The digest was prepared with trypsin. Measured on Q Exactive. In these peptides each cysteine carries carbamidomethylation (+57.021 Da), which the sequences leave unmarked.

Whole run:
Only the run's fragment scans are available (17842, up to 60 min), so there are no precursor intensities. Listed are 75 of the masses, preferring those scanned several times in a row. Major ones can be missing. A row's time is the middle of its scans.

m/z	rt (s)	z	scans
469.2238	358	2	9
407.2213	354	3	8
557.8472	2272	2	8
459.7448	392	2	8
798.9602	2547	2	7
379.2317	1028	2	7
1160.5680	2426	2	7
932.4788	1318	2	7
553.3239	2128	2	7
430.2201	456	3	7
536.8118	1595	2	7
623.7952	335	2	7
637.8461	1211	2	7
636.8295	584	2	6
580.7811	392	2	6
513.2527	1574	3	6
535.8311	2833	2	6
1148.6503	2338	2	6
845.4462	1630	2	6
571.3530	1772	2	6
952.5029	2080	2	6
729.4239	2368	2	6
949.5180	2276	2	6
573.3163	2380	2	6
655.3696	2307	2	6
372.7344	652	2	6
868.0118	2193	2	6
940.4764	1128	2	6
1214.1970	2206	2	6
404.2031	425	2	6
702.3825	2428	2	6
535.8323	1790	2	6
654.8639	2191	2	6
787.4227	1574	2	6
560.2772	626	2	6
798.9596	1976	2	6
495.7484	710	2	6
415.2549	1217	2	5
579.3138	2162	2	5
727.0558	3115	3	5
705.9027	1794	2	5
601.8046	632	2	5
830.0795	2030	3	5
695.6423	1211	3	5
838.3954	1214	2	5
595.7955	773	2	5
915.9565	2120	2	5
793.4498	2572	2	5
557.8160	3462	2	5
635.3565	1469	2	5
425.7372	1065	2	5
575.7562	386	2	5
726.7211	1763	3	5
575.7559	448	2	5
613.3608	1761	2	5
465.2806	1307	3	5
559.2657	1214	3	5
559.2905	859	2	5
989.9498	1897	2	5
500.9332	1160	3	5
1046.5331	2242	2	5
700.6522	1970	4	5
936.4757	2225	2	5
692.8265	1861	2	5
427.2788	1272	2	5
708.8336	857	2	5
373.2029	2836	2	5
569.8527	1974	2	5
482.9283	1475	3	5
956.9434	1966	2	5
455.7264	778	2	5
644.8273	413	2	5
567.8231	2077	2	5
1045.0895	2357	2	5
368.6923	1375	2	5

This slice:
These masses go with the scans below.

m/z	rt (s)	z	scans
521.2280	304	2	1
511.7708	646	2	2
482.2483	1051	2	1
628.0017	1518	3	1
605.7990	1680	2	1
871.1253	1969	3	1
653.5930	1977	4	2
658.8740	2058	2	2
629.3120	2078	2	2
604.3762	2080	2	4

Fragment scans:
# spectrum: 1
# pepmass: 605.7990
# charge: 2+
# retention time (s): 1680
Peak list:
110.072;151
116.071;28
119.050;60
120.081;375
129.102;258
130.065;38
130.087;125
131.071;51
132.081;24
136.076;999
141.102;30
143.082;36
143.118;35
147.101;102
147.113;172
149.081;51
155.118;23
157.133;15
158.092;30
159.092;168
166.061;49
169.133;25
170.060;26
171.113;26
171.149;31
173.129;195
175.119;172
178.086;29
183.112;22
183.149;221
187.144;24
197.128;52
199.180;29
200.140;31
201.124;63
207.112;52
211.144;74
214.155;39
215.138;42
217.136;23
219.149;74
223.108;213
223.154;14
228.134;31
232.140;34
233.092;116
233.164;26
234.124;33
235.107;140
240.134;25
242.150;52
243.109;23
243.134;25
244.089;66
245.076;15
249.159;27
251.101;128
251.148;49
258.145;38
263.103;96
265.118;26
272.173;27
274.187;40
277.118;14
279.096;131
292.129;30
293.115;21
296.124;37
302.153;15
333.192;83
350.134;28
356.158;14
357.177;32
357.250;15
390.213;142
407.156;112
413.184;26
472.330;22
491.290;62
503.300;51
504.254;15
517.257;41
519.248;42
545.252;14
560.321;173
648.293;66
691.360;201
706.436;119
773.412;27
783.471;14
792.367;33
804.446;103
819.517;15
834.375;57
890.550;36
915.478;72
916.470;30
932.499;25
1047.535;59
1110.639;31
Assignment: YDQLMGLGWK
Confidence in the match: almost certain
Fragment matches:
136.076 → imm(Y)
129.102 → y1-18
691.360 → y6
560.321 → y5
147.113 → y1
159.092 → imm(W)
390.213 → y3
279.096 → b2
251.101 → a2
130.087 → y1-17
407.156 → b3
804.446 → y7
333.192 → y2
915.478 → y8-17
1047.535 → y9
503.300 → y4
357.177 → internal-DQL
228.134 → internal-GLG
932.499 → y8
302.153 → internal-LMG

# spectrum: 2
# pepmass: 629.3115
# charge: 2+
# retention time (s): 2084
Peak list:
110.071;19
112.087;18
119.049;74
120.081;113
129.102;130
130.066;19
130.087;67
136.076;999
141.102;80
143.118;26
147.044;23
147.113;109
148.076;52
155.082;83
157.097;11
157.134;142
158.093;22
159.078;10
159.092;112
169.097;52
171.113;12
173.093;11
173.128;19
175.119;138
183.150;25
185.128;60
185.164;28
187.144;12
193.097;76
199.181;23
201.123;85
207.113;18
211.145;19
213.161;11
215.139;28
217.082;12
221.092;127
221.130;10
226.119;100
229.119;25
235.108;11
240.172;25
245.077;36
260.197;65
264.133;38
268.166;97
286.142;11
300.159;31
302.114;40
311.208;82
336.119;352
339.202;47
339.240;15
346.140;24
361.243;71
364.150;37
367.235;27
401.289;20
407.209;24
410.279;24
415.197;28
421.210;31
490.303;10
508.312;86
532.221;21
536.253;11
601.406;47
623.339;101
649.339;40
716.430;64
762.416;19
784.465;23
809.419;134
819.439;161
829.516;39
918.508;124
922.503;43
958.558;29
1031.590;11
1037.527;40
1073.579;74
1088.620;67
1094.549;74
Assignment: YGDLWDFTLK
Confidence in the match: almost certain
Fragment matches:
136.076 → imm(Y)
336.119 → b3
809.419 → y6
129.102 → y1-18
221.092 → b2
120.081 → imm(F)
159.092 → imm(W)
147.113 → y1
623.339 → y5
508.312 → y4
201.123 → internal-DL-28
193.097 → a2
1094.549 → y9
361.243 → y3
130.087 → y1-17
260.197 → y2
922.503 → y7
1037.527 → y8
302.114 → internal-WD
364.150 → internal-DFT
415.197 → internal-DLW
215.139 → internal-TL
229.119 → internal-DL
346.140 → internal-DFT-18
187.144 → internal-TL-28
286.142 → internal-GDL
490.303 → y4-18

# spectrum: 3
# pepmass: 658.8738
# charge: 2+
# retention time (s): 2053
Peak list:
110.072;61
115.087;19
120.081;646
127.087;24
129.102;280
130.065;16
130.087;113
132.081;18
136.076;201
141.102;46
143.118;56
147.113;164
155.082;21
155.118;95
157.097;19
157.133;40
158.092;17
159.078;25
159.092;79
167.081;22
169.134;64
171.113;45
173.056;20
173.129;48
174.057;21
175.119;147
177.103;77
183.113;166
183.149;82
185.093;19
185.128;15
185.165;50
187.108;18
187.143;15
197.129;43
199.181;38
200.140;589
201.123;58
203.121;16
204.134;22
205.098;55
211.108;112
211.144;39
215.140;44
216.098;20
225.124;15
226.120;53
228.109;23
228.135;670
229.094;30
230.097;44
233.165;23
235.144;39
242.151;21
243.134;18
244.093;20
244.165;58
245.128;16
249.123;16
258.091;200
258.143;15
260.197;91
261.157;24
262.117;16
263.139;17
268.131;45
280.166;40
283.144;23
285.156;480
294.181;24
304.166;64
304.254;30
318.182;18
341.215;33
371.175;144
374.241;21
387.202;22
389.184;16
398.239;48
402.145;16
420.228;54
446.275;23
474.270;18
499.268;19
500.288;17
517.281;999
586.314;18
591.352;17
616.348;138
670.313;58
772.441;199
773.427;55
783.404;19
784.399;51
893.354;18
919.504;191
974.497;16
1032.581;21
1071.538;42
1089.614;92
Assignment: NLGLFGVVPCLK
Confidence in the match: almost certain
Fragment matches:
517.281 → y4
228.135 → b2
120.081 → imm(F)
200.140 → a2
285.156 → b3
129.102 → y1-18
258.091 → internal-PC
772.441 → y7
919.504 → y8
147.113 → y1
371.175 → internal-PCL
616.348 → y5
130.087 → y1-17
211.108 → b2-17
1089.614 → y10
260.197 → y2
177.103 → internal-FG-28
304.166 → internal-FGV
169.134 → internal-VP-28
143.118 → internal-LG-28
205.098 → internal-FG
420.228 → y3
398.239 → b4
171.113 → internal-LG
268.131 → b3-17
230.097 → internal-PC-28
197.129 → internal-VP
499.268 → y4-18
157.097 → internal-GV
318.182 → internal-GLF

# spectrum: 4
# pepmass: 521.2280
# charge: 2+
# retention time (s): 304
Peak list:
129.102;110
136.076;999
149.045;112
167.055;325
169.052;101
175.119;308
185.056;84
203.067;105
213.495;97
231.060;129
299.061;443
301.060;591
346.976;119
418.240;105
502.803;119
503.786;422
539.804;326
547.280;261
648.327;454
Assignment: DDYTEKDR
Confidence in the match: highly likely
Fragment matches:
136.076 → imm(Y)
648.327 → y5
175.119 → y1
547.280 → y4
231.060 → b2
203.067 → a2
418.240 → y3

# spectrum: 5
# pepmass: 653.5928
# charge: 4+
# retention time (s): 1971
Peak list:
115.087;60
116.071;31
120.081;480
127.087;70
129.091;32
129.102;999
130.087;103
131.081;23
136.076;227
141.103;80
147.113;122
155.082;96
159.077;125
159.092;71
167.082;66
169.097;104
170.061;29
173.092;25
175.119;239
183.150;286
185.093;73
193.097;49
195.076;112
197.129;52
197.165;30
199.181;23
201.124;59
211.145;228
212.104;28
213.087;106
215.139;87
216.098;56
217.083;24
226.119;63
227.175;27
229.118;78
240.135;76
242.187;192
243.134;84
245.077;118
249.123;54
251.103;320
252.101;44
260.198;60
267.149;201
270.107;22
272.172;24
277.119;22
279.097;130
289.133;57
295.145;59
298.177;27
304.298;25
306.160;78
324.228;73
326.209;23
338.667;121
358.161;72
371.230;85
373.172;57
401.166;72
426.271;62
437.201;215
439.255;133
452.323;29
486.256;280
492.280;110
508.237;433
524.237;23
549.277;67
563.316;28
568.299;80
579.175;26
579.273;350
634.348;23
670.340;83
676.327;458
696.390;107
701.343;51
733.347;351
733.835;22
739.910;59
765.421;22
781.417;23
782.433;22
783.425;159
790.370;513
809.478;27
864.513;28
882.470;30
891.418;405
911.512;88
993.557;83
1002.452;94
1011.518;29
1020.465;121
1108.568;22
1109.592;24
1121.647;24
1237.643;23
Assignment: IKEDPSLKPILDEIETGGPAAMMR
Confidence in the match: almost certain
Fragment matches:
790.370 → y8
676.327 → y6
508.237 → y4
891.418 → y9
733.347 → y7
579.273 → y5
486.256 → b4
175.119 → y1
437.201 → y3
242.187 → b2
783.425 → b7
439.255 → internal-PILD
338.667 → y6^2
1020.465 → y10
1002.452 → y10-18
911.512 → b8
371.230 → b3
670.340 → b6
568.299 → internal-PILDE
306.160 → y2
240.135 → internal-PAA
324.228 → internal-PIL
358.161 → internal-LDE
226.119 → internal-GPA
426.271 → internal-PSLK
739.910 → b13^2
373.172 → internal-KED
289.133 → y2-17
216.098 → internal-TGG
452.323 → internal-LKPI
212.104 → internal-GGP
298.177 → internal-PSL
1121.647 → b10
765.421 → b7-18

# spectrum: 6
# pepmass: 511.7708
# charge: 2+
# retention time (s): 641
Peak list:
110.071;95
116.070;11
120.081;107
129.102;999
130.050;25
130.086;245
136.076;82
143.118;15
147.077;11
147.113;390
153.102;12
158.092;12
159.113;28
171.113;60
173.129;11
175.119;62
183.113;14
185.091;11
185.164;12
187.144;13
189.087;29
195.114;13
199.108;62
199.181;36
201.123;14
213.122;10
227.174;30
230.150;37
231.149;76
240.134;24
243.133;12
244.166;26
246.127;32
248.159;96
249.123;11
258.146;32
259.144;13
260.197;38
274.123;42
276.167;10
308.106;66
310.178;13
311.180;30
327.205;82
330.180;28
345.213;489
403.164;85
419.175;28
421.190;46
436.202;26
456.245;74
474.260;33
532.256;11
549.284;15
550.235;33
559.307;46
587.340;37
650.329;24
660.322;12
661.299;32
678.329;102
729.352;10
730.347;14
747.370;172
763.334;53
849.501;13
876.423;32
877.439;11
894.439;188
Assignment: KFCLEPTK
Confidence in the match: almost certain
Fragment matches:
129.102 → y1-18
345.213 → y3
147.113 → y1
130.086 → y1-17
894.439 → y7
747.370 → y6
120.081 → imm(F)
678.329 → b5
248.159 → y2
403.164 → internal-CLE
327.205 → y3-18
456.245 → y4-18
308.106 → internal-FC
199.108 → internal-PT
171.113 → internal-PT-28
421.190 → internal-FCL
274.123 → internal-CL
587.340 → y5
230.150 → y2-18
550.235 → internal-FCLE
474.260 → y4
661.299 → b5-17
876.423 → b7
246.127 → internal-CL-28
419.175 → b3-17
436.202 → b3
650.329 → a5
549.284 → b4
730.347 → y6-17
259.144 → b2-17
243.133 → internal-LE
660.322 → b5-18
532.256 → b4-17
729.352 → y6-18
276.167 → b2

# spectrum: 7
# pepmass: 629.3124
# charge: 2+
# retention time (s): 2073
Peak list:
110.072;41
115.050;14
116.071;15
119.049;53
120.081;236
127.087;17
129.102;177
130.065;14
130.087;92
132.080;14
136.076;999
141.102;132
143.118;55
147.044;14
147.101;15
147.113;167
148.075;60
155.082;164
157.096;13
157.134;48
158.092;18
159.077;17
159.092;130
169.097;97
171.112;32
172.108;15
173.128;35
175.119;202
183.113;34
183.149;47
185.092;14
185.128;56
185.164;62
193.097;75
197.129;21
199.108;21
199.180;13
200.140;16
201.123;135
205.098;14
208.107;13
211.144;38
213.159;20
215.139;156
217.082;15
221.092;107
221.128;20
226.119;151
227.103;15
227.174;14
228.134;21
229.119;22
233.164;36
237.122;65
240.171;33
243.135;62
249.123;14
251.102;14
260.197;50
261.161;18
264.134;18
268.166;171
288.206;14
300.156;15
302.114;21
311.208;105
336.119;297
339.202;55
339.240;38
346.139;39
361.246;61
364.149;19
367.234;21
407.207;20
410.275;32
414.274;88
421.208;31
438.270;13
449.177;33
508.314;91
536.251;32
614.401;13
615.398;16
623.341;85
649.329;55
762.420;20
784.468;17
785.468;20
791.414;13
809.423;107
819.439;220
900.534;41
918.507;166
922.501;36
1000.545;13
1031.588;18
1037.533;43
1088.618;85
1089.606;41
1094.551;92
The same precursor as scan 2 and at about the same time. The peaks in common include that scan's y2, y3, y4, y5, y6, y7, y8 and y9.
Assignment: YGDLWDFTLK
Confidence in the match: almost certain
Fragment matches:
136.076 → imm(Y)
336.119 → b3
120.081 → imm(F)
129.102 → y1-18
147.113 → y1
215.139 → internal-TL
201.123 → internal-DL-28
159.092 → imm(W)
809.423 → y6
221.092 → b2
1094.551 → y9
130.087 → y1-17
508.314 → y4
623.341 → y5
193.097 → a2
361.246 → y3
260.197 → y2
1037.533 → y8
346.139 → internal-DFT-18
922.501 → y7
229.119 → internal-DL
197.129 → internal-TL-18
302.114 → internal-WD
221.128 → internal-FT-28
364.149 → internal-DFT
249.123 → internal-FT
791.414 → y6-18

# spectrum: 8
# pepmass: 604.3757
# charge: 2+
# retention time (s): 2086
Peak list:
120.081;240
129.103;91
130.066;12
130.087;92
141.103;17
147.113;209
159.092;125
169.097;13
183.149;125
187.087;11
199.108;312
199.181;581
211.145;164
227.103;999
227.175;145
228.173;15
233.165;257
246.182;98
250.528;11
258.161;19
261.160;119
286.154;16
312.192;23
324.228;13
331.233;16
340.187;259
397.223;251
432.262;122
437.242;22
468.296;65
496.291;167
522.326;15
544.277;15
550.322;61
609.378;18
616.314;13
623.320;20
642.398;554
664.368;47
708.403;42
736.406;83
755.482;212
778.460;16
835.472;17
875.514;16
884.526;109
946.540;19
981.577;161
Assignment: LLPEIPLWVK
Confidence in the match: almost certain
Fragment matches:
227.103 → internal-PE
199.181 → a2
642.398 → y5
199.108 → internal-PE-28
340.187 → internal-LPE
397.223 → internal-PLW
755.482 → y6
147.113 → y1
496.291 → internal-PLWV
211.145 → internal-LP
981.577 → y8
227.175 → b2
183.149 → internal-LP-28
159.092 → imm(W)
432.262 → y3
884.526 → y7
246.182 → y2
130.087 → y1-17
129.103 → y1-18
736.406 → internal-PEIPLW
550.322 → internal-PEIPL
437.242 → internal-PEIP
258.161 → internal-WV-28
286.154 → internal-WV
228.173 → y2-18
324.228 → b3

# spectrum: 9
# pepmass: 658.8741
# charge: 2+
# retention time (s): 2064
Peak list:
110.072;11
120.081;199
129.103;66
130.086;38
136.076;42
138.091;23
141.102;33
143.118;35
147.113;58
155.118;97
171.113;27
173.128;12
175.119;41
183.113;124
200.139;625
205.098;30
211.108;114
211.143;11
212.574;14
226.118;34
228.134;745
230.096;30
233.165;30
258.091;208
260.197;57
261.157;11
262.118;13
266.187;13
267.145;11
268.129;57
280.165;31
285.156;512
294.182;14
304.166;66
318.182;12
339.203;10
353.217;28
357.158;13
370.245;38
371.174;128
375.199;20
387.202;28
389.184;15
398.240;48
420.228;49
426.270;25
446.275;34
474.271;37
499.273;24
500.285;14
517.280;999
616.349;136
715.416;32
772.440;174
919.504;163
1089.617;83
The same precursor as scan 3 and at about the same time. The peaks in common include that scan's y1, y2, y3, y4, y5, y7, y8 and y10.
Assignment: NLGLFGVVPCLK
Confidence in the match: almost certain
Fragment matches:
517.280 → y4
228.134 → b2
200.139 → a2
285.156 → b3
258.091 → internal-PC
120.081 → imm(F)
772.440 → y7
919.504 → y8
616.349 → y5
371.174 → internal-PCL
211.108 → b2-17
1089.617 → y10
304.166 → internal-FGV
129.103 → y1-18
147.113 → y1
260.197 → y2
268.129 → b3-17
420.228 → y3
398.240 → b4
370.245 → a4
130.086 → y1-17
143.118 → internal-LG-28
715.416 → y6
230.096 → internal-PC-28
205.098 → internal-FG
233.165 → internal-LF-28
353.217 → internal-GVVP
171.113 → internal-LG
499.273 → y4-18
357.158 → internal-VPC
318.182 → internal-GLF
267.145 → b3-18
261.157 → internal-LF

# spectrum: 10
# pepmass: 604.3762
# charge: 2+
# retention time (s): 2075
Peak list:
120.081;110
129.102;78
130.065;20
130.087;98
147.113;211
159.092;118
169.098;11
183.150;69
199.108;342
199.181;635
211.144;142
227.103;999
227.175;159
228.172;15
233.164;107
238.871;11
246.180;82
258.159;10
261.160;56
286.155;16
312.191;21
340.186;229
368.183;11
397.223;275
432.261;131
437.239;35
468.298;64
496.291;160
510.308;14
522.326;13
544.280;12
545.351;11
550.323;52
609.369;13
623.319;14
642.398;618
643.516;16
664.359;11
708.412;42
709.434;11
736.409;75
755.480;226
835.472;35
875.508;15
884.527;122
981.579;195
The same precursor as scan 8 and at about the same time. The peaks in common include that scan's b2, y1, y2, y3, y5, y6, y7 and y8.
Assignment: LLPEIPLWVK
Confidence in the match: almost certain
Fragment matches:
227.103 → internal-PE
199.181 → a2
642.398 → y5
199.108 → internal-PE-28
397.223 → internal-PLW
340.186 → internal-LPE
755.480 → y6
147.113 → y1
981.579 → y8
496.291 → internal-PLWV
227.175 → b2
211.144 → internal-LP
432.261 → y3
884.527 → y7
159.092 → imm(W)
130.087 → y1-17
246.180 → y2
129.102 → y1-18
183.150 → internal-LP-28
550.323 → internal-PEIPL
437.239 → internal-PEIP
286.155 → internal-WV
228.172 → y2-18
510.308 → internal-IPLW
545.351 → y4
258.159 → internal-WV-28

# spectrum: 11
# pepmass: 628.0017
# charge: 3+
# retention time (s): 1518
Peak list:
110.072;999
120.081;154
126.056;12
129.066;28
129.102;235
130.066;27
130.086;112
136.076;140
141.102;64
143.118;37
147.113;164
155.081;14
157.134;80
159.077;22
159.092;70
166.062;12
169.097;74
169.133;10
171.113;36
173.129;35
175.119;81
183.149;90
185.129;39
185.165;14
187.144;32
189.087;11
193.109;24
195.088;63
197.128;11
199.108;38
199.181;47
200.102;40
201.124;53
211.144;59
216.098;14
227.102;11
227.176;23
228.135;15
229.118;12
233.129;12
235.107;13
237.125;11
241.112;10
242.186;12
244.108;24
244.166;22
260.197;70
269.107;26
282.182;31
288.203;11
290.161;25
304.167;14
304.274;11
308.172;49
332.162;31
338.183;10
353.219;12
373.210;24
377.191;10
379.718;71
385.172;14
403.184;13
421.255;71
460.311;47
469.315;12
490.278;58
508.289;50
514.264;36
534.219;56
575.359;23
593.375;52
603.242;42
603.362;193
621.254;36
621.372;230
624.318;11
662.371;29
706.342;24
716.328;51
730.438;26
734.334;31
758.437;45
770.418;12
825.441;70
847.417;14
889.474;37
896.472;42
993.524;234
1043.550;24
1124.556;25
Assignment: HGLLSIHMPAYSDSIIK
Confidence in the match: almost certain
Fragment matches:
110.072 → imm(H)
129.102 → y1-18
993.524 → y9
621.372 → b6
603.362 → b6-18
147.113 → y1
136.076 → imm(Y)
130.086 → y1-17
169.097 → internal-PA
379.718 → b7^2
421.255 → b4
260.197 → y2
825.441 → y7
141.102 → internal-PA-28
195.088 → b2
490.278 → b5-18
534.219 → internal-PAYSD
201.124 → internal-LS
593.375 → a6
508.289 → b5
308.172 → b3
199.181 → internal-LL-28
460.311 → y4
758.437 → b7
896.472 → y8
889.474 → b8
143.118 → internal-GL-28
171.113 → internal-GL
621.254 → internal-PAYSDS
173.129 → internal-LS-28
187.144 → y3^2
332.162 → internal-PAY
662.371 → y6
730.438 → a7
269.107 → internal-HM
290.161 → b3-18
1124.556 → y10
227.176 → internal-LL
403.184 → internal-SDSI
235.107 → internal-AY
242.186 → y2-18
241.112 → internal-HM-28
338.183 → internal-SIH

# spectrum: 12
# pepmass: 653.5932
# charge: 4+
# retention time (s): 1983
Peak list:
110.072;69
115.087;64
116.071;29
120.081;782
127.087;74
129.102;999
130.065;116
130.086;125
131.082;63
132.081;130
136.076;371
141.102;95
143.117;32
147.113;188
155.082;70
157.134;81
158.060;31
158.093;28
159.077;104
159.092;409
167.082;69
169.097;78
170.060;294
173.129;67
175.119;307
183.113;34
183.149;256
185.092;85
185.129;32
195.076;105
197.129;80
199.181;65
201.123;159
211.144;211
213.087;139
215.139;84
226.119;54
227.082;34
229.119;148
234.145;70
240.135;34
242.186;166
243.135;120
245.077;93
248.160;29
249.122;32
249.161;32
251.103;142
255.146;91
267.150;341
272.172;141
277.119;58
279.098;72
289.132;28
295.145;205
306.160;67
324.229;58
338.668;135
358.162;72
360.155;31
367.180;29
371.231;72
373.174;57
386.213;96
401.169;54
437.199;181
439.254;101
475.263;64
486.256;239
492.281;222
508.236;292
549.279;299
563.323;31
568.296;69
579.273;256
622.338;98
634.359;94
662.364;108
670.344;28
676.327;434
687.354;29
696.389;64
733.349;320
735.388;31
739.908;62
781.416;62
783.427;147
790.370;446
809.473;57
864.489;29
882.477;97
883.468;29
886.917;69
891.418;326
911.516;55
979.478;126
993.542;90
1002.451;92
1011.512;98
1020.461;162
The same precursor as scan 5 and at about the same time. Recurring here: that scan's y4, y5, y6, y6^2, y7, y8, y9 and y10.
Assignment: IKEDPSLKPILDEIETGGPAAMMR
Confidence in the match: almost certain
Fragment matches:
790.370 → y8
676.327 → y6
891.418 → y9
733.349 → y7
175.119 → y1
508.236 → y4
579.273 → y5
486.256 → b4
437.199 → y3
242.186 → b2
1020.461 → y10
783.427 → b7
338.668 → y6^2
439.254 → internal-PILD
1002.451 → y10-18
371.231 → b3
358.162 → internal-LDE
568.296 → internal-PILDE
306.160 → y2
739.908 → b13^2
324.229 → internal-PIL
373.174 → internal-KED
911.516 → b8
226.119 → internal-GPA
240.135 → internal-PAA
367.180 → y7^2
158.093 → y1-17
289.132 → y2-17
670.344 → b6

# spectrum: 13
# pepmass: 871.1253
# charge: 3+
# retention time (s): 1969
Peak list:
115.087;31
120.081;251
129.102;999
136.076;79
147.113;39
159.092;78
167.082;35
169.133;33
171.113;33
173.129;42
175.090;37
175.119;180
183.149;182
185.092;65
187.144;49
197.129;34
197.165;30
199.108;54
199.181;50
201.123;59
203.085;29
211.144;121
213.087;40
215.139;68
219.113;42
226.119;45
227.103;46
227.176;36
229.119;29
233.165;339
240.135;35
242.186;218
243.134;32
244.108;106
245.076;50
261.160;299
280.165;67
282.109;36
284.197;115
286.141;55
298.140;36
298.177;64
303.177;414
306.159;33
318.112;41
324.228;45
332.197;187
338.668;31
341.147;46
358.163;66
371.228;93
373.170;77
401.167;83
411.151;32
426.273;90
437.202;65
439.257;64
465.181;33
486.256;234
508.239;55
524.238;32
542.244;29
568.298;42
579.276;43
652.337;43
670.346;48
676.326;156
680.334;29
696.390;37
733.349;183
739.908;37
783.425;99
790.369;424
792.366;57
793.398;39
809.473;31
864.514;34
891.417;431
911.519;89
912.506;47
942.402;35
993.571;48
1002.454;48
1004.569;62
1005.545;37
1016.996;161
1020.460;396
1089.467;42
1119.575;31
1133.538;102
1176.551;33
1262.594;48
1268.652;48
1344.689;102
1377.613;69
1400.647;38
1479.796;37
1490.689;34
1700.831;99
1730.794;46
The same neutral mass as scan 12, in a different charge state and at about the same time. Recurring here: that scan's y4, y5, y6, y6^2, y7, y8, y9 and y10.
Assignment: IKEDPSLKPILDEIETGGPAAMMR
Confidence in the match: highly likely
Fragment matches:
891.417 → y9
790.369 → y8
1020.460 → y10
486.256 → b4
242.186 → b2
733.349 → y7
175.119 → y1
676.326 → y6
1133.538 → y11
1700.831 → y16
783.425 → b7
371.228 → b3
426.273 → internal-PSLK
911.519 → b8
373.170 → internal-KED
1377.613 → y13
280.165 → internal-PSL-18
358.163 → internal-LDE
437.202 → y3
439.257 → internal-PILD
298.177 → internal-PSL
508.239 → y4
670.346 → b6
1002.454 → y10-18
1262.594 → y12
226.119 → internal-GPA
324.228 → internal-PIL
579.276 → y5
568.298 → internal-PILDE
739.908 → b13^2
240.135 → internal-PAA
1490.689 → y14
306.159 → y2
338.668 → y6^2

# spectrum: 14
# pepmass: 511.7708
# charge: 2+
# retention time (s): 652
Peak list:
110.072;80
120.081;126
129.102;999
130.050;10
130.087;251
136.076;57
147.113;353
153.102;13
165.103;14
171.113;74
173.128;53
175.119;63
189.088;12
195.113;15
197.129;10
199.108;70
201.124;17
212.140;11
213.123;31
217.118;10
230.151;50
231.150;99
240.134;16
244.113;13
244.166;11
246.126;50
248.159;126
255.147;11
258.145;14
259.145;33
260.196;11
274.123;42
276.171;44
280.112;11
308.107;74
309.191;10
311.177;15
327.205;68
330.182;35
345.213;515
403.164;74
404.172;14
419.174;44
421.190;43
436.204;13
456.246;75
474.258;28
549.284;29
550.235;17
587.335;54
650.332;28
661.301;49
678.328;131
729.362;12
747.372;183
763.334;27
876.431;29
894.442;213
The same precursor as scan 6 and at about the same time. Recurring here: that scan's b7, y1, y2, y3, y4, y5, y6 and y7.
Assignment: KFCLEPTK
Confidence in the match: almost certain
Fragment matches:
129.102 → y1-18
345.213 → y3
147.113 → y1
130.087 → y1-17
894.442 → y7
747.372 → y6
678.328 → b5
120.081 → imm(F)
248.159 → y2
456.246 → y4-18
403.164 → internal-CLE
308.107 → internal-FC
171.113 → internal-PT-28
199.108 → internal-PT
327.205 → y3-18
587.335 → y5
246.126 → internal-CL-28
230.151 → y2-18
661.301 → b5-17
276.171 → b2
419.174 → b3-17
421.190 → internal-FCL
274.123 → internal-CL
259.145 → b2-17
549.284 → b4
876.431 → b7
650.332 → a5
474.258 → y4
550.235 → internal-FCLE
436.204 → b3
729.362 → y6-18
280.112 → internal-FC-28

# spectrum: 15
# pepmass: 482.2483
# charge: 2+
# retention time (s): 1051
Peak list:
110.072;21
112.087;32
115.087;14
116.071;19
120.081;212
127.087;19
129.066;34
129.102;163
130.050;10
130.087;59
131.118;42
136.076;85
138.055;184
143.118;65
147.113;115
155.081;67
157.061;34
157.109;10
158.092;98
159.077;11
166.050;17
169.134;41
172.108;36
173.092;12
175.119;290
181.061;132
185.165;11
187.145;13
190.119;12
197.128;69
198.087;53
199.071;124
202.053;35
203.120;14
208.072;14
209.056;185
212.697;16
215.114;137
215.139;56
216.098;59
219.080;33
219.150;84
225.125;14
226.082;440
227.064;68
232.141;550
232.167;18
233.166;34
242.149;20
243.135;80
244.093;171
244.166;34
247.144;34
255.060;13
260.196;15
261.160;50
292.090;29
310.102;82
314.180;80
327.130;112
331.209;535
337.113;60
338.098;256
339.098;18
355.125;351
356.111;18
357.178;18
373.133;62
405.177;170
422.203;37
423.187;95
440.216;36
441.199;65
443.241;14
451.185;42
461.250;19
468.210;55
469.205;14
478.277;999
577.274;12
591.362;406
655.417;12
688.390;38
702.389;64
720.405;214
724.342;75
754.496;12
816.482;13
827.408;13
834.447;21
Assignment: ENELFVGR
Confidence in the match: almost certain
Fragment matches:
478.277 → y4
232.141 → y2
331.209 → y3
226.082 → b2-18
591.362 → y5
355.125 → b3-18
175.119 → y1
720.405 → y6
120.081 → imm(F)
244.093 → b2
215.114 → y2-17
158.092 → y1-17
219.150 → internal-FV-28
314.180 → y3-17
243.135 → internal-EL
227.064 → b2-17
702.389 → y6-18
373.133 → b3
216.098 → a2
215.139 → internal-EL-28
468.210 → b4-18
261.160 → internal-LF
233.166 → internal-LF-28
247.144 → internal-FV
112.087 → imm(R-17)
834.447 → y7
461.250 → y4-17
356.111 → b3-17
357.178 → internal-NEL
225.125 → internal-EL-18
157.109 → y1-18

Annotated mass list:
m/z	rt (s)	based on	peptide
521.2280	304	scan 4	DDYTEKDR
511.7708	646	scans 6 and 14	KFCLEPTK
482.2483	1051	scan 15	ENELFVGR
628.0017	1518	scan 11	HGLLSIHMPAYSDSIIK
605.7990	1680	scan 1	YDQLMGLGWK
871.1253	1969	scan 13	IKEDPSLKPILDEIETGGPAAMMR
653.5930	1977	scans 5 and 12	IKEDPSLKPILDEIETGGPAAMMR
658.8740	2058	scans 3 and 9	NLGLFGVVPCLK
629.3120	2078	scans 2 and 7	YGDLWDFTLK
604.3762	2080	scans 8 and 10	LLPEIPLWVK